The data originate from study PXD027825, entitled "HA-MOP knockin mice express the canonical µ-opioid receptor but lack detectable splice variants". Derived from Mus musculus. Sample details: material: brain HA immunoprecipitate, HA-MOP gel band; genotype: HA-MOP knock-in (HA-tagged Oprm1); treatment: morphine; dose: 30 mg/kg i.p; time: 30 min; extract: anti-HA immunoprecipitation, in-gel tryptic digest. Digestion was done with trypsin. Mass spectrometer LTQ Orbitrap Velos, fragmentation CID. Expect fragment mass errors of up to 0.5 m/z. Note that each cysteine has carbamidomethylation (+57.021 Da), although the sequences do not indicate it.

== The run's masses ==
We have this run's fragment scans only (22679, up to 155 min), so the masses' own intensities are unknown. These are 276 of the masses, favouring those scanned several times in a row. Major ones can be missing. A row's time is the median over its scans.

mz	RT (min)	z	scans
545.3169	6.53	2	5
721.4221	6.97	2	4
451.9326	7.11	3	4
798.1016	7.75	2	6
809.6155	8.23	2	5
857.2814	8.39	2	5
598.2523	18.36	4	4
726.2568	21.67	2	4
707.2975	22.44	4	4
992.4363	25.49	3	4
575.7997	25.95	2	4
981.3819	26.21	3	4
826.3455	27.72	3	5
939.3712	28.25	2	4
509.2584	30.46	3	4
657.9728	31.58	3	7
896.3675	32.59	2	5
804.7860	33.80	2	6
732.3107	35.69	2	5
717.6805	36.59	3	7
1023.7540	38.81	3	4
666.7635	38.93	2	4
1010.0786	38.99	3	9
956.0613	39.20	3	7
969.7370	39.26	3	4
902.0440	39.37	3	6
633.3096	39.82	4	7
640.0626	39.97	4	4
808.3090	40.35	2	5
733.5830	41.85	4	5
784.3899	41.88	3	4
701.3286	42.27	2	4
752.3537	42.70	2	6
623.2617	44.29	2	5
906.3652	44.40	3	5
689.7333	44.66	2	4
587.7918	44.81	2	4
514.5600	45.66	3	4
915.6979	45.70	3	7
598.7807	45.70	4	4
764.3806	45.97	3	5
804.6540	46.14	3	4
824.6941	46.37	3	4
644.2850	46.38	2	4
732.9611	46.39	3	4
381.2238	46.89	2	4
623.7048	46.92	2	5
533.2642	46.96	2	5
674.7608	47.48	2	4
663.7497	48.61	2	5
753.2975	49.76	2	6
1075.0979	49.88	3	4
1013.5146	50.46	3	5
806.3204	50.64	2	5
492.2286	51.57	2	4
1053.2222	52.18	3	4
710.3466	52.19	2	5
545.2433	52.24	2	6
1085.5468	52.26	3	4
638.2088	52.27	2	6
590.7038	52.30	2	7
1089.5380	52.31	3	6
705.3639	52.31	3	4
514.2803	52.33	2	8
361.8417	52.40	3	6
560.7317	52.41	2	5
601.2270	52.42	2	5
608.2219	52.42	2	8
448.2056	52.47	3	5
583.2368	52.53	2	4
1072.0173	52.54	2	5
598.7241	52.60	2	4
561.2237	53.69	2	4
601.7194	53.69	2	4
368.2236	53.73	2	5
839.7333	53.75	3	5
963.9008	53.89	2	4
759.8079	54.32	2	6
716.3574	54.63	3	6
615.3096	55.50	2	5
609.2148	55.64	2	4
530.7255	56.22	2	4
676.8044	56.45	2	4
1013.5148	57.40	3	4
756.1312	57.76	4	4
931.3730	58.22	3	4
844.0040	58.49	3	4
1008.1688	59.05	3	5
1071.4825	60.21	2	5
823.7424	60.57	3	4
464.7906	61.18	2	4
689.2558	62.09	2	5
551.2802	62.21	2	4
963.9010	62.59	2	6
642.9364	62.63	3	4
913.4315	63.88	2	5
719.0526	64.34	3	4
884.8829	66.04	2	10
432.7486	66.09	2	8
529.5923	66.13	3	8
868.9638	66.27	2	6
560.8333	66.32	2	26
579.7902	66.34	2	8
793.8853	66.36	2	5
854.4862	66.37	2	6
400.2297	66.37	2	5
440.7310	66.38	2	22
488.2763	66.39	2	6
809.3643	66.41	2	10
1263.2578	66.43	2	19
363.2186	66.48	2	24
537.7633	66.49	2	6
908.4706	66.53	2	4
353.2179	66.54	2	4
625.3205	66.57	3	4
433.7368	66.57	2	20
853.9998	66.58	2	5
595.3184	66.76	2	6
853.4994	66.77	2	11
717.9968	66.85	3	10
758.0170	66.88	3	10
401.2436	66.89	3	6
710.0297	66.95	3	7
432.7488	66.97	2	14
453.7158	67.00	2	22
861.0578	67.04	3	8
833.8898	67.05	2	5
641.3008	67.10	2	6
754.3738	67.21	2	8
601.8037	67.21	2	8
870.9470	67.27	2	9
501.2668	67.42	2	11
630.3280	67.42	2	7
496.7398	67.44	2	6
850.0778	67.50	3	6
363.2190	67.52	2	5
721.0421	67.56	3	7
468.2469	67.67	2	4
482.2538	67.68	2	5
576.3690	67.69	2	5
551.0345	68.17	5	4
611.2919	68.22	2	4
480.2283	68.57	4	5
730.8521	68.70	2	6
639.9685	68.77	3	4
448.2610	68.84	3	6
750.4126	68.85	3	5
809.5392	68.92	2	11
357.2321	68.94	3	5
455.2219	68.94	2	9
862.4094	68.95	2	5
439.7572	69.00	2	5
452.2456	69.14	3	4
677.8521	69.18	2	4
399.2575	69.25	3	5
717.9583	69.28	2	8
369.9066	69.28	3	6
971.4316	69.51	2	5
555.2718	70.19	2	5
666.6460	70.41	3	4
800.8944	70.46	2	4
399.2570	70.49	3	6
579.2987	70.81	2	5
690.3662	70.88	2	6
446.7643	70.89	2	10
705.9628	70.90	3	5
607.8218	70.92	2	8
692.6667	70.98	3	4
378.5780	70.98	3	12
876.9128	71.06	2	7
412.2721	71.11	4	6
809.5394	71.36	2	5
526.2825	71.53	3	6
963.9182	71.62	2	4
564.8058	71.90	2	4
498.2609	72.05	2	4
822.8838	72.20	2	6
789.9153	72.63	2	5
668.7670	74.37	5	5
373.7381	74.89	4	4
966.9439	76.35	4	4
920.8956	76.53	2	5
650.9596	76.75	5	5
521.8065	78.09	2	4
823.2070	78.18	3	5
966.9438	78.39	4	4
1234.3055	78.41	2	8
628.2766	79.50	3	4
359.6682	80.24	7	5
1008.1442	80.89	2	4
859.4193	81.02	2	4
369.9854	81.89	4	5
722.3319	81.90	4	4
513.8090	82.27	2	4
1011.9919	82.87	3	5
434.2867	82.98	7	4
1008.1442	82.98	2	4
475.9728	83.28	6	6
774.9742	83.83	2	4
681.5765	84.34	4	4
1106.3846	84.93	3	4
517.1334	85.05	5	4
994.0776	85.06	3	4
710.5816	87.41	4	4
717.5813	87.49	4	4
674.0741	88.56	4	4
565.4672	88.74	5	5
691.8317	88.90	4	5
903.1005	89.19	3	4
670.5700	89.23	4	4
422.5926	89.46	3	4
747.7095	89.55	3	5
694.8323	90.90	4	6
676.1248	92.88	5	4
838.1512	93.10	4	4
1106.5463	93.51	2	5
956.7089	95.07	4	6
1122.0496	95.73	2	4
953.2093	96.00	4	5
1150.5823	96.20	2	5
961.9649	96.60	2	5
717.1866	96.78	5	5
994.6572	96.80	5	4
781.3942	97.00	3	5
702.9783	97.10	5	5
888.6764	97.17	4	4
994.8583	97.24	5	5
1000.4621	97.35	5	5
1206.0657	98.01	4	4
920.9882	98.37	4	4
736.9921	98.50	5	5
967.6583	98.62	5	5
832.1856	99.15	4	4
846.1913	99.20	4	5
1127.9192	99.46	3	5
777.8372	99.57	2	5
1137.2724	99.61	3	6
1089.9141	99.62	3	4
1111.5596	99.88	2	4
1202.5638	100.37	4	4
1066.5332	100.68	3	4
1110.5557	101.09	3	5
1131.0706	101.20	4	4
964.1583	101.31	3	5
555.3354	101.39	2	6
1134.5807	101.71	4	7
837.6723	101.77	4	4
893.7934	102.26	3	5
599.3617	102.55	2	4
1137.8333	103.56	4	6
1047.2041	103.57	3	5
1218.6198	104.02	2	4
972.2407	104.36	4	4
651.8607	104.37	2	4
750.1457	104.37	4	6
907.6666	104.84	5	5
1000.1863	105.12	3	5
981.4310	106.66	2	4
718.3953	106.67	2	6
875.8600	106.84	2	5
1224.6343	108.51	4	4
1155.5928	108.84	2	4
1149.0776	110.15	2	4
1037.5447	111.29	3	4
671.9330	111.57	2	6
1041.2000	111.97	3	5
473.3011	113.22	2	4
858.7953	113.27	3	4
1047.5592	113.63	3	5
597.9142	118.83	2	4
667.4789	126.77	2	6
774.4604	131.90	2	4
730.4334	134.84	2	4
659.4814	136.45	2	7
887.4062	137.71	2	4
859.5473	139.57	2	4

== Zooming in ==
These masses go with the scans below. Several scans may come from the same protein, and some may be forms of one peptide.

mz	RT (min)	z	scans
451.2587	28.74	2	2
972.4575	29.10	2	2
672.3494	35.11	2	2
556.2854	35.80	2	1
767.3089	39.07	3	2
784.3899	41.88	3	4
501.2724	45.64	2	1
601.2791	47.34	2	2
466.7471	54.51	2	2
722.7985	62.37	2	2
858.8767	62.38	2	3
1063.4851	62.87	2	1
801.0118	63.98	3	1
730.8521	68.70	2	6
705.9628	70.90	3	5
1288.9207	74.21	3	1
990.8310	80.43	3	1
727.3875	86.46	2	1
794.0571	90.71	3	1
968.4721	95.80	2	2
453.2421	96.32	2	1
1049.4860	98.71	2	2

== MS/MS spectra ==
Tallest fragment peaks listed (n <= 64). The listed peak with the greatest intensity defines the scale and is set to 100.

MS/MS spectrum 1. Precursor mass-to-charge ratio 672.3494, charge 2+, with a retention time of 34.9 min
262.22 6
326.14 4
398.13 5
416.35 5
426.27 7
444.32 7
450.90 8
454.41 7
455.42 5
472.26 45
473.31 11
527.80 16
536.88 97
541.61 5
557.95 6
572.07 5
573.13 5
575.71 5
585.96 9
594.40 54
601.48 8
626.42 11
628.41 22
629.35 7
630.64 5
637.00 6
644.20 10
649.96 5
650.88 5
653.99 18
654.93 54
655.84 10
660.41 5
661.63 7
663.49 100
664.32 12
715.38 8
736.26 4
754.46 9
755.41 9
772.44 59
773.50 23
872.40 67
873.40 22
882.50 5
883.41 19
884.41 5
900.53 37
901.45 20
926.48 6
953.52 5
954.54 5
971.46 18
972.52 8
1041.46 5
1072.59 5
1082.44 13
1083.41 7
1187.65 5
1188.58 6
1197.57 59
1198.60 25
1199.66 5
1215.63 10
Match: GVDTAQGSRPLDK, probability 99%
Source protein: Embryonal Fyn-associated substrate (Efs, Q64355)
Matched peaks: 262.22 y2, 426.27 b5-H2O, 444.32 b5, 450.90 y8^2+, 472.26 y4, 473.31 y4 isotope, 527.80 y10-H2O^2+, 536.88 y10^2+, 594.40 y11^2+, 628.41 y5, 663.49 prec-H2O^2+, 715.38 y6, 754.46 y7-H2O, 755.41 y7-NH3, 772.44 y7, 773.50 y7 isotope, 872.40 b9, 873.40 b9 isotope, 882.50 y8-H2O, 883.41 y8-NH3, 884.41 y8-NH3 isotope, 900.53 y8, 901.45 y8 isotope, 953.52 y9-H2O, 954.54 y9-NH3, 971.46 y9, 972.52 y9 isotope, 1072.59 y10, 1082.44 b11, 1083.41 b11 isotope, 1187.65 y11, 1197.57 b12, 1198.60 b12 isotope

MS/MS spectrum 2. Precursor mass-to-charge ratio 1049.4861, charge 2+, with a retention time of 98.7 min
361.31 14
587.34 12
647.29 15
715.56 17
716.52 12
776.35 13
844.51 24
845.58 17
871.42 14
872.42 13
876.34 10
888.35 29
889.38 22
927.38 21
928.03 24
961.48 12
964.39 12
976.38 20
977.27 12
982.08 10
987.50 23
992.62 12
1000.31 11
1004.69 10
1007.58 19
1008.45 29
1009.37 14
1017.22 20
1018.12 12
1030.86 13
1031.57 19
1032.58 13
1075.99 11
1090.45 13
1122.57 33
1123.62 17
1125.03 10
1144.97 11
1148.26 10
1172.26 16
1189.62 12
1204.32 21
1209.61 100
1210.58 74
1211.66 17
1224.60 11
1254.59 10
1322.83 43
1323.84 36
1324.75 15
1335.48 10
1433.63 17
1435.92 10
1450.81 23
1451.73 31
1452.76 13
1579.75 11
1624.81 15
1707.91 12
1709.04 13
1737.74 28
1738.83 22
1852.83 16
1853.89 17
Match: DQM(ox)QQQ(deam)LSDYEQLLDVK, probability 70%; else DQM(ox)QQ(deam)QLSDYEQLLDVK, probability 20%
Source protein: Lamin-B1 (Lmnb1, P14733)
Matched peaks for the leading candidate: 361.31 y3, 587.34 y5, 647.29 b5, 715.56 y6, 776.35 b6, 844.51 y7, 871.42 b7-H2O, 889.38 b7, 928.03 y15^2+, 976.38 b8, 977.27 b8 isotope, 1007.58 y8, 1122.57 y9, 1123.62 y9 isotope, 1209.61 y10, 1210.58 y10 isotope, 1254.59 b10, 1322.83 y11, 1323.84 y11 isotope, 1451.73 y12, 1452.76 y12 isotope, 1579.75 y13, 1624.81 b13, 1707.91 y14, 1709.04 y14 isotope, 1737.74 b14, 1738.83 b14 isotope, 1852.83 b15, 1853.89 b15 isotope

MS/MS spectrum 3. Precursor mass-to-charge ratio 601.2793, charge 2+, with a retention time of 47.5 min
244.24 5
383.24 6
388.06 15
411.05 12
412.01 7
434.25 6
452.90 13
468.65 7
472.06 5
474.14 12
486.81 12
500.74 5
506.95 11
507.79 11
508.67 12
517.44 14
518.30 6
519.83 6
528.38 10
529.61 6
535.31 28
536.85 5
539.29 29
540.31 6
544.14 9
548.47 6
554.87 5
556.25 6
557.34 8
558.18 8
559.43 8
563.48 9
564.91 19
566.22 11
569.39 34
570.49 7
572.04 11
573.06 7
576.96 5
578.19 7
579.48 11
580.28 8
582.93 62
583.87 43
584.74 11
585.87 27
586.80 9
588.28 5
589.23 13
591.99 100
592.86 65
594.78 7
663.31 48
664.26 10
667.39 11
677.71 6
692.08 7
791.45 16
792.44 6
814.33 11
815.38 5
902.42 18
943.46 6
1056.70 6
Match: (pyro)-QGELQQM(ox)SGPK, probability 99%
Source protein: Ephexin-1 (Ngef, Q8CHT1)
Matched peaks: 244.24 y2, 383.24 a4, 388.06 y4, 411.05 b4, 452.90 y8^2+, 517.44 y9^2+, 535.31 y5, 539.29 b5, 540.31 b5 isotope, 591.99 prec-H2O^2+, 663.31 y6, 664.26 y6 isotope, 667.39 b6, 791.45 y7, 792.44 y7 isotope, 814.33 b7, 815.38 b7 isotope

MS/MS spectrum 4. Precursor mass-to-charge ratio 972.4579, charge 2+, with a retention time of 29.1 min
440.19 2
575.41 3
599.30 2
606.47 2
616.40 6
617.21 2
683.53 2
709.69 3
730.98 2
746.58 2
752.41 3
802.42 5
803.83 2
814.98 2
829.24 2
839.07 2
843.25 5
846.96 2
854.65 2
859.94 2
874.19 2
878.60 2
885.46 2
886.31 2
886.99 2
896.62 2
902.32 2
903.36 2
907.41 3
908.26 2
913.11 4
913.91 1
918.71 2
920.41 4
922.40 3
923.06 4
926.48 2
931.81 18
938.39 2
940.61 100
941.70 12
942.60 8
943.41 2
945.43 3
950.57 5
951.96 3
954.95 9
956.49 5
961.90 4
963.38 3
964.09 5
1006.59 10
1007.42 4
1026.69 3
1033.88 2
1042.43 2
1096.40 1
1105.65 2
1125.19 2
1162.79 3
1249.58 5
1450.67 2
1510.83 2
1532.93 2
Match: ATSSSSSSSGVGM(ox)SVGQGR(me)GK, probability 35%
Source protein: Lamin-B2 (Lmnb2, P21619), if the peptide is right
Matched peaks: 616.40 y6, 617.21 y6 isotope, 802.42 y8, 920.41 b11-H2O, 1006.59 y10, 1007.42 y10 isotope, 1105.65 y11, 1162.79 y12, 1249.58 y13

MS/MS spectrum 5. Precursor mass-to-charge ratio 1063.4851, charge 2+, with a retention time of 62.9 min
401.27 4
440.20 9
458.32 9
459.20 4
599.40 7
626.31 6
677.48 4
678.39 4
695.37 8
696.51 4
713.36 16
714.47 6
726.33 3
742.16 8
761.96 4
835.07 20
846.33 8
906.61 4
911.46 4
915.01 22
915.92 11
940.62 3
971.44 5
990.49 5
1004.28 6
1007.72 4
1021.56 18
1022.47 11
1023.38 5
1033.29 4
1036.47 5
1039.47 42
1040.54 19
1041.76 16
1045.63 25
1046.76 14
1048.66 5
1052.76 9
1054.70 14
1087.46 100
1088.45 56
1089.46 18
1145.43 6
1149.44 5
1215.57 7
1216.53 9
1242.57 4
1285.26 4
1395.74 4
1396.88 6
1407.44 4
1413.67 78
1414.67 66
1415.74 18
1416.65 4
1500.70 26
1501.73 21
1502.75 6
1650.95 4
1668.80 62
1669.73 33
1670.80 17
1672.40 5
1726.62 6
Match: PSLCPASPTQPGSSCPTPER, probability 99%
Source protein: Embryonal Fyn-associated substrate (Efs, Q64355)
Matched peaks: 401.27 y3, 440.20 b4-H2O, 458.32 b4, 459.20 b4 isotope, 599.40 y5, 626.31 b6, 695.37 b7-H2O, 696.51 b7-H2O isotope, 713.36 b7, 714.47 b7 isotope, 835.07 y16^2+, 846.33 y7, 911.46 b9, 915.01 y17^2+, 971.44 y18^2+, 990.49 y9, 1021.56 b10-H2O, 1039.47 b10, 1040.54 b10 isotope, 1054.70 prec-H2O^2+, 1087.46 y10, 1088.45 y10 isotope, 1215.57 y11, 1395.74 y13-H2O, 1413.67 y13, 1414.67 y13 isotope, 1500.70 y14, 1501.73 y14 isotope, 1668.80 y16, 1669.73 y16 isotope

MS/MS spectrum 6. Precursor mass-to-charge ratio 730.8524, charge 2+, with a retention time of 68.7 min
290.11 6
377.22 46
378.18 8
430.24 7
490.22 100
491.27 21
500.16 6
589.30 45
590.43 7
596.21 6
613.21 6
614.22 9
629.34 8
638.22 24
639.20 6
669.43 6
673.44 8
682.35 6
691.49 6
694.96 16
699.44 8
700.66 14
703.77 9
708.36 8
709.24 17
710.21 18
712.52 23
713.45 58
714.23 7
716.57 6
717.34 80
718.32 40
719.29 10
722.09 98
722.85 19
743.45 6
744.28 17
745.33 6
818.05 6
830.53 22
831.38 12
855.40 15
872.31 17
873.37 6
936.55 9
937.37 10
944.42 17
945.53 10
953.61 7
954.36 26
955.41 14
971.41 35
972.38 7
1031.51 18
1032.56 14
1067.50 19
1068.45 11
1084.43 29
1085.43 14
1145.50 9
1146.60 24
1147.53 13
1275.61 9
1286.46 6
Match: ANEN(deam)SNIQVLSDR, probability 90%; else AN(deam)ENSNIQVLSDR, probability 5%
Source protein: Pre-mRNA 3'-end-processing factor FIP1 (Fip1l1, Q9D824)
Matched peaks for the leading candidate: 290.11 y2, 377.22 y3, 378.18 y3 isotope, 430.24 b4, 490.22 y4, 491.27 y4 isotope, 500.16 b5-NH3, 589.30 y5, 590.43 y5 isotope, 613.21 b6-H2O, 614.22 b6-NH3, 638.22 y11^2+, 699.44 y6-H2O, 717.34 y6, 718.32 y6 isotope, 722.09 prec-H2O^2+, 744.28 b7, 745.33 b7 isotope, 830.53 y7, 831.38 y7 isotope, 855.40 b8-NH3, 872.31 b8, 873.37 b8 isotope, 944.42 y8, 945.53 y8 isotope, 954.36 b9-NH3, 955.41 b9-NH3 isotope, 971.41 b9, 972.38 b9 isotope, 1031.51 y9, 1032.56 y9 isotope, 1067.50 b10-NH3, 1068.45 b10-NH3 isotope, 1084.43 b10, 1085.43 b10 isotope, 1146.60 y10, 1147.53 y10 isotope, 1275.61 y11, 1286.46 b12

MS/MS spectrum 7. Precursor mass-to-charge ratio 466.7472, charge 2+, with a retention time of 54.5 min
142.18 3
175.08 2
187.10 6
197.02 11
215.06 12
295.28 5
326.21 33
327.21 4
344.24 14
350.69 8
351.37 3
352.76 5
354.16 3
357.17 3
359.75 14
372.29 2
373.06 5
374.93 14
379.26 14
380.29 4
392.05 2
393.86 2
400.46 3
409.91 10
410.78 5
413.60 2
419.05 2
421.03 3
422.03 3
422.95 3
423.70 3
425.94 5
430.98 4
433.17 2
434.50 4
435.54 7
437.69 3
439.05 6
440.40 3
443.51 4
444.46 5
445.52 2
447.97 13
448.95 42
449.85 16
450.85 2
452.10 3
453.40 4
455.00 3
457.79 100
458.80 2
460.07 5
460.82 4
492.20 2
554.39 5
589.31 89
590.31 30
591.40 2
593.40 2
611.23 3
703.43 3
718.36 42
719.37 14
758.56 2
Match: LTEPLGM(ox)R, probability 99%
Source protein: Probable ATP-dependent RNA helicase DHX35 (Dhx35, A2ACQ1)
Matched peaks: 175.08 y1, 187.10 a2, 197.02 b2-H2O, 215.06 b2, 326.21 b3-H2O, 344.24 b3, 359.75 y6^2+, 379.26 y3, 380.29 y3 isotope, 457.79 prec-H2O^2+, 554.39 b5, 589.31 y5, 590.31 y5 isotope, 593.40 b6-H2O, 611.23 b6, 718.36 y6, 719.37 y6 isotope

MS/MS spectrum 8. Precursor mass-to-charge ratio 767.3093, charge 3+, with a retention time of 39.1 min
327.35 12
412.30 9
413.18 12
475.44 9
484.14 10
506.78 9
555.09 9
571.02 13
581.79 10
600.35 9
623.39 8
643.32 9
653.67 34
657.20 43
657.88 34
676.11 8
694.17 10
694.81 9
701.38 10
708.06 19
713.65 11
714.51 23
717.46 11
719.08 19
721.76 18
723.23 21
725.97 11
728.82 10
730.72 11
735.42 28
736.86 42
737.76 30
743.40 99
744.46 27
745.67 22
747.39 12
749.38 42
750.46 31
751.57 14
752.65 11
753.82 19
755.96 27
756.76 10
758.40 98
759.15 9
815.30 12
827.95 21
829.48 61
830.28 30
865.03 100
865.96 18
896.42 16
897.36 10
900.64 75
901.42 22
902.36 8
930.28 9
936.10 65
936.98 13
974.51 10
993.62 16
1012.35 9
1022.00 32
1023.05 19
Match: CPGDAAAGDGDGDEDEDRPAGPR, probability 99%
Source protein: Chondroadherin-like protein (Chadl, E9Q7T7)
Matched peaks: 643.32 b7, 653.67 y6, 657.20 y12^2+, 743.40 y14^2+, 815.30 b9, 829.48 y16^2+, 865.03 y17^2+, 900.64 y18^2+, 936.10 y19^2+, 993.62 y20^2+, 1012.35 y9, 1022.00 y21^2+

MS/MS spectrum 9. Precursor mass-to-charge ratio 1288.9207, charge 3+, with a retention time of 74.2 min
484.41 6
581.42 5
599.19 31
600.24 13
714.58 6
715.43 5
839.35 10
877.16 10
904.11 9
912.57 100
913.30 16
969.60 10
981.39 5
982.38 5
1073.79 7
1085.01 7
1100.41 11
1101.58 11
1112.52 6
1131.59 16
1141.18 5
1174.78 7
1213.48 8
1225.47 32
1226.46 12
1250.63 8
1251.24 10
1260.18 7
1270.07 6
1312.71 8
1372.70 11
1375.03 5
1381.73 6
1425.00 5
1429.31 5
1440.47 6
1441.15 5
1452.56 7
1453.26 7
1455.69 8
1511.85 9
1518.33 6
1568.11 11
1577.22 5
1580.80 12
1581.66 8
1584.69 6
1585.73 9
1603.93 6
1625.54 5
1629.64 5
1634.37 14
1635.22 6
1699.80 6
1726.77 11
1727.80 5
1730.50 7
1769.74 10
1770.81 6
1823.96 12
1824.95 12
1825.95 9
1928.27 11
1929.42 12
Match: DLDENEVERPEEENASANPPSGIEEEAAEN(deam)GVAKPK, probability 85%
Source protein: Pre-mRNA 3'-end-processing factor FIP1 (Fip1l1, Q9D824)
Matched peaks: 581.42 y6-H2O, 599.19 y6 or b10^2+, 714.58 y7, 912.57 y18^2+, 969.60 y19^2+, 1100.41 b9, 1131.59 y32^3+, 1141.18 y23^2+, 1174.78 y33^3+, 1225.47 y12-H2O, 1226.46 y12-H2O isotope, 1250.63 y35^3+, 1270.07 y25^2+, 1372.70 y13, 1455.69 b12, 1511.85 b28^2+, 1584.69 b13, 1629.64 y16, 1726.77 y17, 1727.80 y17 isotope, 1769.74 b15, 1770.81 b15 isotope, 1823.96 y18, 1824.95 y18 isotope

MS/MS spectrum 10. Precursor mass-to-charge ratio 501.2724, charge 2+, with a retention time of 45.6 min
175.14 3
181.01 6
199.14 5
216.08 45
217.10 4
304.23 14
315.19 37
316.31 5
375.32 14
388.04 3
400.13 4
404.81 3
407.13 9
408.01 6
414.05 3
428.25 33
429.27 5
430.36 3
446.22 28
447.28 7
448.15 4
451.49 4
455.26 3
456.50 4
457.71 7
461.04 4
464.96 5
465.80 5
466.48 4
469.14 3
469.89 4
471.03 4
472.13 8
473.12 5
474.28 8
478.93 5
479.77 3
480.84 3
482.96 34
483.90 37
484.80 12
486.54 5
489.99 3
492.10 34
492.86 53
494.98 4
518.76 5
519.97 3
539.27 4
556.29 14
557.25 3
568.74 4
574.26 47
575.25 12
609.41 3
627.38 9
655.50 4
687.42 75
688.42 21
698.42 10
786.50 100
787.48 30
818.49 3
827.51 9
Match: GAGELGAALSR, probability 95%
Source protein: Ubiquitin carboxyl-terminal hydrolase 21 (Usp21, Q9QZL6)
Matched peaks: 175.14 y1, 315.19 b4, 375.32 y3, 428.25 b5, 446.22 y4, 447.28 y4 isotope, 492.10 prec-H2O^2+, 556.29 b7, 574.26 y6, 575.25 y6 isotope, 609.41 b8-H2O, 627.38 b8, 687.42 y7, 688.42 y7 isotope, 827.51 b10

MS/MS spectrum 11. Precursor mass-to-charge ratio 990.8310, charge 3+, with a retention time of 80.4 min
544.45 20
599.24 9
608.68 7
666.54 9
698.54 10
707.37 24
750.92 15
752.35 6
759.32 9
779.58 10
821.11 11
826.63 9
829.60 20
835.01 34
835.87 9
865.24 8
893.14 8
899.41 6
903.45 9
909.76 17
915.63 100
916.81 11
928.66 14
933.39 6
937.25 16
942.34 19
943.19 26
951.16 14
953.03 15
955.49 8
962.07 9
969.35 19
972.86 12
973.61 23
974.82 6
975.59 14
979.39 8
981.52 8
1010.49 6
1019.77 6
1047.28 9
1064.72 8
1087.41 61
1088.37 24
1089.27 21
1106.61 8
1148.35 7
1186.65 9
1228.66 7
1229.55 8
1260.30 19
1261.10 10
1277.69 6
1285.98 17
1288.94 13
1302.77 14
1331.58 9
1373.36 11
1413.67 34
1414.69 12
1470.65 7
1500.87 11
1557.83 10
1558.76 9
Relative to scan 5, this peptide measures about 844.52 Da heavier. The peaks in common include scan 5's y5, y10, y13 and y16^2+. Shifted by that mass: scan 5's b4 to 1302.77 (b13 here), b6 to 1470.65 (b15 here), b7 to 1557.83 (b16 here).
Match: LLPAGPAPKPSLCPASPTQPGSSCPTPER, probability 90%
Source protein: Embryonal Fyn-associated substrate (Efs, Q64355)
Matched peaks: 544.45 y10^2+, 599.24 y5, 608.68 y11^2+, 707.37 y13^2+, 750.92 y14^2+, 752.35 y21^3+, 759.32 y6, 779.58 b16^2+, 835.01 y16^2+, 933.39 y8, 942.34 b19^2+ or b10, 1010.49 b21-H2O^2+, 1019.77 b21^2+, 1087.41 y10, 1088.37 y10 isotope, 1106.61 b23^2+, 1186.65 b24^2+, 1260.30 y24^2+, 1285.98 b26^2+, 1288.94 y25^2+, 1302.77 b13, 1413.67 y13, 1414.69 y13 isotope, 1470.65 b15, 1557.83 b16, 1558.76 b16 isotope

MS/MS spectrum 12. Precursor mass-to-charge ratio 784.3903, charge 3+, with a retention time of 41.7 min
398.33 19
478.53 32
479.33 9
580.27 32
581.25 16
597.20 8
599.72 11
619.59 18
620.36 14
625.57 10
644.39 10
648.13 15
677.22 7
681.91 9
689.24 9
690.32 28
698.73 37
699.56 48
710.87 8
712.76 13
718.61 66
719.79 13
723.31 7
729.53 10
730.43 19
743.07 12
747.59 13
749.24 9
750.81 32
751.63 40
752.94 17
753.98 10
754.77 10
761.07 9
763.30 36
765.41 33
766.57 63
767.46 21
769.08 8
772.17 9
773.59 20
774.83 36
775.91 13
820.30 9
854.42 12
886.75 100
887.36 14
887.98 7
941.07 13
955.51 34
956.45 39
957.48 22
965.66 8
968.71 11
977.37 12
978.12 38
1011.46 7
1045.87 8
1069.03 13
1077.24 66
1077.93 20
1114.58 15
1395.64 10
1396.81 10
Match: TPPQRPPPQ(deam)GGPGQPQGM(ox)QPPGK, probability 45%; else TPPQRPPPQGGPGQPQ(deam)GM(ox)QPPGK, probability 15%; else TPPQRPPPQGGPGQ(deam)PQGM(ox)QPPGK, probability 10%; else TPPQ(deam)RPPPQGGPGQPQGM(ox)QPPGK, probability 10%
Source protein: Synapsin-2 (Syn2, Q64332), if the peptide is right
Matched peaks for the leading candidate: 398.33 y4, 478.53 y9^2+, 580.27 b5, 581.25 b5 isotope, 597.20 b12-H2O^2+, 619.59 y12^2+, 648.13 y13^2+, 698.73 b14^2+, 718.61 y21^3+, 730.43 y7, 747.59 b15^2+, 750.81 y22^3+, 886.75 y18^2+, 955.51 y9, 968.71 b19-H2O^2+, 1077.24 y21^2+, 1114.58 b11

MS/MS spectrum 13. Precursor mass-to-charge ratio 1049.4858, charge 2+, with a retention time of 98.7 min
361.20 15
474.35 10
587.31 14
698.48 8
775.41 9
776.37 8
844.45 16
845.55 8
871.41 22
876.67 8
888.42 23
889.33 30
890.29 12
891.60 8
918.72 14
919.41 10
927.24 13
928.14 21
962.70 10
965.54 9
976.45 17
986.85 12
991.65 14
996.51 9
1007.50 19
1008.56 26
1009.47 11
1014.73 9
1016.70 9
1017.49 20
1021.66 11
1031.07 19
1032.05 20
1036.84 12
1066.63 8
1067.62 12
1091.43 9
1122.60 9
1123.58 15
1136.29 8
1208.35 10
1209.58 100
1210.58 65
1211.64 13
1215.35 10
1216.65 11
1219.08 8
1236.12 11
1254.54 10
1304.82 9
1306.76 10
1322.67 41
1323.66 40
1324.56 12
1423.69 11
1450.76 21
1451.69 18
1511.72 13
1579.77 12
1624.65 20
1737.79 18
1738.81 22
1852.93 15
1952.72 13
Match: DQM(ox)QQ(deam)QLSDYEQLLDVK, probability 45%; else DQM(ox)QQQ(deam)LSDYEQLLDVK, probability 40%; else DQM(ox)Q(deam)QQLSDYEQLLDVK, probability 10%
Source protein: Lamin-B1 (Lmnb1, P14733)
Matched peaks for the leading candidate: 361.20 y3, 474.35 y4, 587.31 y5, 698.48 y6-NH3, 844.45 y7, 845.55 y7 isotope, 871.41 b7-H2O, 889.33 b7, 890.29 b7 isotope, 928.14 y15^2+, 976.45 b8, 1007.50 y8, 1091.43 b9, 1122.60 y9, 1209.58 y10, 1210.58 y10 isotope, 1254.54 b10, 1322.67 y11, 1323.66 y11 isotope, 1450.76 y12, 1451.69 y12 isotope, 1511.72 b12, 1579.77 y13, 1624.65 b13, 1737.79 b14, 1738.81 b14 isotope

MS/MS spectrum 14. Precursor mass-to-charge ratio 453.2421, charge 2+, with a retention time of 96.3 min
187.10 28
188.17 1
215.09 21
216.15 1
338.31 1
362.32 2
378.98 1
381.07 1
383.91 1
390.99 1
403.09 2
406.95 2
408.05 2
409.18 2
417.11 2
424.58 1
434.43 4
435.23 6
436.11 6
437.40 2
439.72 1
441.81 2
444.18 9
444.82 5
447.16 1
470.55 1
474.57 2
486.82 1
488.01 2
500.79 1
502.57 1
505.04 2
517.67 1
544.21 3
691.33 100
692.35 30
Match: TIFSYFK, probability 60%
Matched peaks: 187.10 a2, 215.09 b2, 362.32 b3, 444.18 prec-H2O^2+, 544.21 y4, 691.33 y5, 692.35 y5 isotope

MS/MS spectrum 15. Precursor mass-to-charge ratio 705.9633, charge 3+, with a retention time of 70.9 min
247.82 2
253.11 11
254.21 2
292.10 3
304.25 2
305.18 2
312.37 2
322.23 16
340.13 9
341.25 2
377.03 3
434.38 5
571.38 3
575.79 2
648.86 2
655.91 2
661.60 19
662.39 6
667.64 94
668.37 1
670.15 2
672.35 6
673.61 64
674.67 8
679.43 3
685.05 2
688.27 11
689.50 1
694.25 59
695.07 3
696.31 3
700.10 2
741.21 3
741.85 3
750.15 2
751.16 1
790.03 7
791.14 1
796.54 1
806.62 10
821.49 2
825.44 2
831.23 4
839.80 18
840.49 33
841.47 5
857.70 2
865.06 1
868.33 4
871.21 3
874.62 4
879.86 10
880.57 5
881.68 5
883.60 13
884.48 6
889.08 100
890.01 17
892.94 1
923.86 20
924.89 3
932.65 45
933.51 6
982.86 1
Match: DHSPTPSVFNS(ph)DEERYR, probability 85%; else DHSPTPS(ph)VFNSDEERYR, probability 10%
Source protein: Pre-mRNA 3'-end-processing factor FIP1 (Fip1l1, Q9D824)
Matched peaks for the leading candidate: 253.11 b2, 322.23 b3-H2O, 340.13 b3, 434.38 y6^2+, 667.64 y16^3+, 673.61 prec-H3PO4^3+, 790.03 y12^2+, 839.80 y14-H3PO4^2+, 840.49 y13^2+, 879.86 y14-H2O^2+, 883.60 y15-H3PO4^2+, 889.08 y14^2+, 923.86 y15-NH3^2+ or y15-H2O^2+, 932.65 y15^2+

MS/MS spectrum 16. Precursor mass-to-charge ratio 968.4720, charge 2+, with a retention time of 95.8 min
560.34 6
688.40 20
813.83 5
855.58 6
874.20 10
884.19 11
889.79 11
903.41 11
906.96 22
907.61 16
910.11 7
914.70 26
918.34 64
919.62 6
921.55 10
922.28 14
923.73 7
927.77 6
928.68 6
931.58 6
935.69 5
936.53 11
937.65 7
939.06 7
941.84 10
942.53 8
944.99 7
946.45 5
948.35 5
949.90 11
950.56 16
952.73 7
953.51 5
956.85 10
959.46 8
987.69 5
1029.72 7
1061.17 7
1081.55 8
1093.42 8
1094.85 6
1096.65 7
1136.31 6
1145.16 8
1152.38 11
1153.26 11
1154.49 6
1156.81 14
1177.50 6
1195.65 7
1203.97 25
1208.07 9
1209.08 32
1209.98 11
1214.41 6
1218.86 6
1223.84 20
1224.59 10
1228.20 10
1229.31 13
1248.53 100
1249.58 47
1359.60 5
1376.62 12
Match: ILADFQPDEEM(ox)TEILR, probability 90%
Source protein: Breast cancer anti-estrogen resistance protein 3 homolog (Bcar3, Q9QZK2)
Matched peaks: 560.34 b5, 688.40 b6, 959.46 prec-H2O^2+, 1248.53 y10, 1249.58 y10 isotope, 1359.60 y11-NH3, 1376.62 y11

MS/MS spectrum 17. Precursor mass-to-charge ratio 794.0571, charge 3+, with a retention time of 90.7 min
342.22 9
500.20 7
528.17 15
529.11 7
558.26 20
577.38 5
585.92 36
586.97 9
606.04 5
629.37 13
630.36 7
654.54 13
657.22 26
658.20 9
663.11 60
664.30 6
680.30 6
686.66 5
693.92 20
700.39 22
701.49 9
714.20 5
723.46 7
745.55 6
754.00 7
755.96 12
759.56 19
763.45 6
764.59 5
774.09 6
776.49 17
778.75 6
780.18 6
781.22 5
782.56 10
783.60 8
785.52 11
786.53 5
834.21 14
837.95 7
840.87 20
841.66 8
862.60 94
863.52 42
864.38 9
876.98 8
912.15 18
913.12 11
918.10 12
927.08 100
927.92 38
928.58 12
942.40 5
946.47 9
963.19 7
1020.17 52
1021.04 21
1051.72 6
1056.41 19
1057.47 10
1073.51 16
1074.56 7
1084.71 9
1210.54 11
Match: DPEWEGGREPGPPLYAAPSNLK, probability 99%
Source protein: Embryonal Fyn-associated substrate (Efs, Q64355)
Matched peaks: 342.22 b3, 500.20 a4, 528.17 b4, 558.26 y5, 585.92 y11^2+, 629.37 y6, 630.36 y6 isotope, 654.54 b12^2+ or y13-NH3^2+, 657.22 b5, 658.20 b5 isotope, 663.11 y13^2+, 693.92 b13-H2O^2+, 700.39 y7, 701.49 y7 isotope, 714.20 b6, 755.96 y21^3+, 759.56 b14^2+, 834.21 y16^2+, 840.87 b15^2+, 862.60 y17^2+, 912.15 b17^2+, 918.10 y18-H2O^2+, 927.08 y18^2+, 1020.17 y19^2+, 1056.41 b9, 1057.47 b9 isotope, 1073.51 y10, 1074.56 y10 isotope, 1084.71 y20^2+, 1210.54 b11

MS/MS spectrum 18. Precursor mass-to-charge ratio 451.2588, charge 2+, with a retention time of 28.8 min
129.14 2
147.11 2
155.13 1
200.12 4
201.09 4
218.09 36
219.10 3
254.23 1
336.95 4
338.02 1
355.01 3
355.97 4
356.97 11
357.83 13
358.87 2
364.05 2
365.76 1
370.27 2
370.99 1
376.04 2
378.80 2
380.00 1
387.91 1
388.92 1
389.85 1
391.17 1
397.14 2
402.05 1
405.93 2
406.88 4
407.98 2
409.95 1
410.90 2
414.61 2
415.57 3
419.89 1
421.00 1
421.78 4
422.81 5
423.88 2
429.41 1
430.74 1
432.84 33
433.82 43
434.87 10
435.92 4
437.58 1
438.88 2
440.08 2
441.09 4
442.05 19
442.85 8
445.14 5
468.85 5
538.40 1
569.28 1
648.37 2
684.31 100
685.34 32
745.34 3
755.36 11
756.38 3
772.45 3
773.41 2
Match: RPTLTDAK, probability 99%
Source protein: Diacylglycerol kinase beta (Dgkb, Q6NS52)
Matched peaks: 147.11 y1, 200.12 y2-H2O, 218.09 y2, 355.01 b3, 442.05 prec-H2O^2+, 684.31 b6, 685.34 b6 isotope, 745.34 y7, 755.36 b7, 756.38 b7 isotope

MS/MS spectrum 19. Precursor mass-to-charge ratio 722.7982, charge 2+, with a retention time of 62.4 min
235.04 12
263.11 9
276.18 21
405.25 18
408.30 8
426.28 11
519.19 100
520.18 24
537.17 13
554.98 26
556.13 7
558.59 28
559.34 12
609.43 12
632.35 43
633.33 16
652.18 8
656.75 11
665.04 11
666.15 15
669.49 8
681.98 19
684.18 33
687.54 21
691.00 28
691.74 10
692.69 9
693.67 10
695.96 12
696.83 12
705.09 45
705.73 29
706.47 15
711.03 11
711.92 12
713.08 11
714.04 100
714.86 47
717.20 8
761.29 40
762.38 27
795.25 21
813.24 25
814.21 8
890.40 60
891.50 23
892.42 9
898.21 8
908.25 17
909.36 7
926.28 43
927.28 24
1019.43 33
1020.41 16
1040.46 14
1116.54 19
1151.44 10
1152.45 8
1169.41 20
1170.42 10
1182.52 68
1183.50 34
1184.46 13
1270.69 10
Match: N(deam)M(ox)YEEEINETR, probability 99%
Source protein: Lamin-B1 (Lmnb1, P14733)
Matched peaks: 235.04 a2, 263.11 b2, 276.18 y2, 405.25 y3, 519.19 y4, 520.18 y4 isotope, 537.17 b4-H2O, 632.35 y5, 633.33 y5 isotope, 666.15 b5-H2O, 684.18 b5, 714.04 prec-H2O^2+, 761.29 y6, 795.25 b6-H2O, 813.24 b6, 814.21 b6 isotope, 890.40 y7, 891.50 y7 isotope, 908.25 b7-H2O, 926.28 b7, 927.28 b7 isotope, 1019.43 y8, 1020.41 y8 isotope, 1040.46 b8, 1151.44 b9-H2O, 1152.45 b9-H2O isotope, 1169.41 b9, 1170.42 b9 isotope, 1182.52 y9, 1183.50 y9 isotope

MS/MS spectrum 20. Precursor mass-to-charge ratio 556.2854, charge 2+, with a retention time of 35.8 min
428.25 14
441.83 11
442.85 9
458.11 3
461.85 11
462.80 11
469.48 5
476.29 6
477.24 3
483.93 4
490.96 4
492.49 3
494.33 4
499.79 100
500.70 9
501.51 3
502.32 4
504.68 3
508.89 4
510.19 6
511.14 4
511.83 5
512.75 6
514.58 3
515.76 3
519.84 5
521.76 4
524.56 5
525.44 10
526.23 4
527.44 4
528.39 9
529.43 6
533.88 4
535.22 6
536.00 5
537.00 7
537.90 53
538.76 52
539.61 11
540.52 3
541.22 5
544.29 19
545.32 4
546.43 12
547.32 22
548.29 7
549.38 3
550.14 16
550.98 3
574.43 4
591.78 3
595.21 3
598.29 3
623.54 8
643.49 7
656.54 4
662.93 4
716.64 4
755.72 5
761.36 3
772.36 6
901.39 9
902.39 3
Match: IPEESQPPSK, probability 90%
Source protein: Rap guanine nucleotide exchange factor-like 1 (Rapgefl1, Q68EF8)
Matched peaks: 428.25 y4, 499.79 y9^2+, 547.32 prec-H2O^2+, 772.36 y7, 901.39 y8, 902.39 y8 isotope

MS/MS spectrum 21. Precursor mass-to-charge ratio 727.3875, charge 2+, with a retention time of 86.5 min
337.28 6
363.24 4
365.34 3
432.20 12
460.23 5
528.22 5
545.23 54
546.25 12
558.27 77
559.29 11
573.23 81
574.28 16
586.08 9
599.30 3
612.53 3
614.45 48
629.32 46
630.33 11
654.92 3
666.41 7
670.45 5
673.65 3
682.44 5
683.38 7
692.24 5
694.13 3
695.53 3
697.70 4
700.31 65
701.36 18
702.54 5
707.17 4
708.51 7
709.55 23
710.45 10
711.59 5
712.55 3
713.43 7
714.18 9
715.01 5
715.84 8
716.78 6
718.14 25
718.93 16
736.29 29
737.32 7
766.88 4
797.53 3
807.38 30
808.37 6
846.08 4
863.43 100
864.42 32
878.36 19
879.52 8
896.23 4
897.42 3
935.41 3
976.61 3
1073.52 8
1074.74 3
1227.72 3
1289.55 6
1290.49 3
Relative to scan 17, the neutral mass is about 926.39 Da lighter. Recurring here: that scan's y5, y6, y7, y10 and y11^2+.
Match: EPGPPLYAAPSNLK, probability 99%
Source protein: Embryonal Fyn-associated substrate (Efs, Q64355)
Matched peaks: 363.24 b4-H2O, 432.20 y8^2+, 460.23 b5-H2O, 558.27 y5, 559.29 y5 isotope, 573.23 b6-H2O, 574.28 b6-H2O isotope, 586.08 y11^2+, 614.45 y12^2+, 629.32 y6, 630.33 y6 isotope, 682.44 y7-H2O, 683.38 y7-NH3, 700.31 y7, 701.36 y7 isotope, 718.14 prec-H2O^2+, 736.29 b7-H2O, 737.32 b7-H2O isotope, 807.38 b8-H2O, 808.37 b8-H2O isotope, 863.43 y8, 864.42 y8 isotope, 878.36 b9-H2O, 879.52 b9-H2O isotope, 976.61 y9, 1073.52 y10, 1227.72 y12, 1289.55 b13-H2O, 1290.49 b13-H2O isotope

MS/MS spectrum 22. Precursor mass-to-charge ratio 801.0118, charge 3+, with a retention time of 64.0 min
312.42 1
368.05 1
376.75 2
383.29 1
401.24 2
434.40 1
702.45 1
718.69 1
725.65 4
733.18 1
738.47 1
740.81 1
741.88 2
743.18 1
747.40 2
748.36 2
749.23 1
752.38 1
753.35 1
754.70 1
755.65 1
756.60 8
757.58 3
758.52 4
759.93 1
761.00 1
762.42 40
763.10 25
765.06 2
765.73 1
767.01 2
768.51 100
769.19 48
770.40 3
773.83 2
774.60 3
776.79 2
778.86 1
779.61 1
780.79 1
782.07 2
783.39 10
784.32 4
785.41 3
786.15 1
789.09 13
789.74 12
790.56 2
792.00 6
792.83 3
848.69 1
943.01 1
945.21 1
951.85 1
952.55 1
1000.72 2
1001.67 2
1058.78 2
Match: ERDHS(ph)PTPSVFNSDEERYR, probability 20%; else ERDHSPTPS(ph)VFNSDEERYR, probability 15%; else ERDHSPTPSVFNS(ph)DEERYR, probability 15%
Source protein: Pre-mRNA 3'-end-processing factor FIP1 (Fip1l1, Q9D824), if the peptide is right
Matched peaks for the leading candidate: 725.65 y18-H3PO4^3+, 768.51 prec-H3PO4^3+

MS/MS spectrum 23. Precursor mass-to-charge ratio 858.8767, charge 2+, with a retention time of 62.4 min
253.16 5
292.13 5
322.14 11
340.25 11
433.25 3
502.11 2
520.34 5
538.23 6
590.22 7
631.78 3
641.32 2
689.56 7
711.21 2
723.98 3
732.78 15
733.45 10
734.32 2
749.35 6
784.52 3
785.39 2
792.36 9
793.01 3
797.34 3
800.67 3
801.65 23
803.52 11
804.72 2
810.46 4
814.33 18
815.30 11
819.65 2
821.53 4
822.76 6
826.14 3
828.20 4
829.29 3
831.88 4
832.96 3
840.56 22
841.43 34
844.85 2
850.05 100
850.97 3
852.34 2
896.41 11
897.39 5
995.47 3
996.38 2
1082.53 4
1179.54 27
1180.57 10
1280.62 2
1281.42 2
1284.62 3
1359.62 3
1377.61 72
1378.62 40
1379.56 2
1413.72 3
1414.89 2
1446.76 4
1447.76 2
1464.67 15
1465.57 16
Compared with scan 15, the neutral mass is about 399.13 Da lighter. The peaks in common include scan 15's b2 and b3. Shifted by that mass, divided by the ion's charge: scan 15's y12^2+ to 590.22 (y10^2+ here), y14^2+ to 689.56 (y12^2+ here), y15^2+ to 732.78 (y13^2+ here).
Match: DHSPTPSVFNSDEER, probability 99%
Source protein: Pre-mRNA 3'-end-processing factor FIP1 (Fip1l1, Q9D824)
Matched peaks: 253.16 b2, 322.14 b3-H2O, 340.25 b3, 433.25 y3, 520.34 b5-H2O, 538.23 b5, 590.22 y10^2+, 689.56 y12^2+, 732.78 y13^2+, 749.35 y6, 792.36 y14-H2O^2+, 801.65 y14^2+, 803.52 b8-H2O, 821.53 b8, 850.05 prec-H2O^2+, 896.41 y7, 897.39 y7 isotope, 995.47 y8, 1179.54 y10, 1180.57 y10 isotope, 1280.62 y11, 1281.42 y11 isotope, 1284.62 b12, 1359.62 y12-H2O, 1377.61 y12, 1378.62 y12 isotope, 1413.72 b13, 1414.89 b13 isotope, 1446.76 y13-H2O, 1447.76 y13-H2O isotope, 1464.67 y13, 1465.57 y13 isotope

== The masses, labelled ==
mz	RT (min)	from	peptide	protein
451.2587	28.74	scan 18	RPTLTDAK	Dgkb
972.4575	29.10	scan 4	ATSSSSSSSGVGM(ox)SVGQGR(me)GK (only a guess)	Lmnb2, if the peptide is right
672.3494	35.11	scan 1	GVDTAQGSRPLDK	Efs
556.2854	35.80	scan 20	IPEESQPPSK	Rapgefl1
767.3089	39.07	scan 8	CPGDAAAGDGDGDEDEDRPAGPR	Chadl
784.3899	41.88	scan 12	TPPQRPPPQ(deam)GGPGQPQGM(ox)QPPGK (only a guess)	Syn2, if the peptide is right
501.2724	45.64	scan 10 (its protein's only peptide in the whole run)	GAGELGAALSR	Usp21 (rests on one peptide)
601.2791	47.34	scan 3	(pyro)-QGELQQM(ox)SGPK	Ngef
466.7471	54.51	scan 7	LTEPLGM(ox)R	Dhx35
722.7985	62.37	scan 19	N(deam)M(ox)YEEEINETR	Lmnb1
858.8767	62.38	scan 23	DHSPTPSVFNSDEER	Fip1l1
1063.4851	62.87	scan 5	PSLCPASPTQPGSSCPTPER	Efs
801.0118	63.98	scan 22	ERDHS(ph)PTPSVFNSDEERYR (only a guess)	Fip1l1, if the peptide is right
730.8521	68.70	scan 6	ANEN(deam)SNIQVLSDR (site uncertain)	Fip1l1
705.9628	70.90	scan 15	DHSPTPSVFNS(ph)DEERYR (site uncertain)	Fip1l1
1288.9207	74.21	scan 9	DLDENEVERPEEENASANPPSGIEEEAAEN(deam)GVAKPK	Fip1l1
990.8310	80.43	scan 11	LLPAGPAPKPSLCPASPTQPGSSCPTPER	Efs
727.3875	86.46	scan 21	EPGPPLYAAPSNLK	Efs
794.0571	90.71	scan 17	DPEWEGGREPGPPLYAAPSNLK	Efs
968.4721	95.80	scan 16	ILADFQPDEEM(ox)TEILR	Bcar3
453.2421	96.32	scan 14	TIFSYFK (uncertain)	-
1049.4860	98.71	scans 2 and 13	DQM(ox)QQQ(deam)LSDYEQLLDVK (site uncertain)	Lmnb1

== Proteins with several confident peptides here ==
- Scans 1, 5, 11, 17 and 21: 5 peptides of Embryonal Fyn-associated substrate (Efs, Q64355). These scans cover residues 65-93, 203-224 and 387-399 of its 560 residues.
- Scans 2, 13 and 19: 2 peptides of Lamin-B1 (Lmnb1, P14733). These scans cover residues 211-221 and 352-368 of its 588 residues.
- Scans 6, 9, 15 and 23: 4 peptides of Pre-mRNA 3'-end-processing factor FIP1 (Fip1l1, Q9D824). These scans cover residues 41-76, 308-320 and 477-493 of its 581 residues. Scan 22 may belong here too.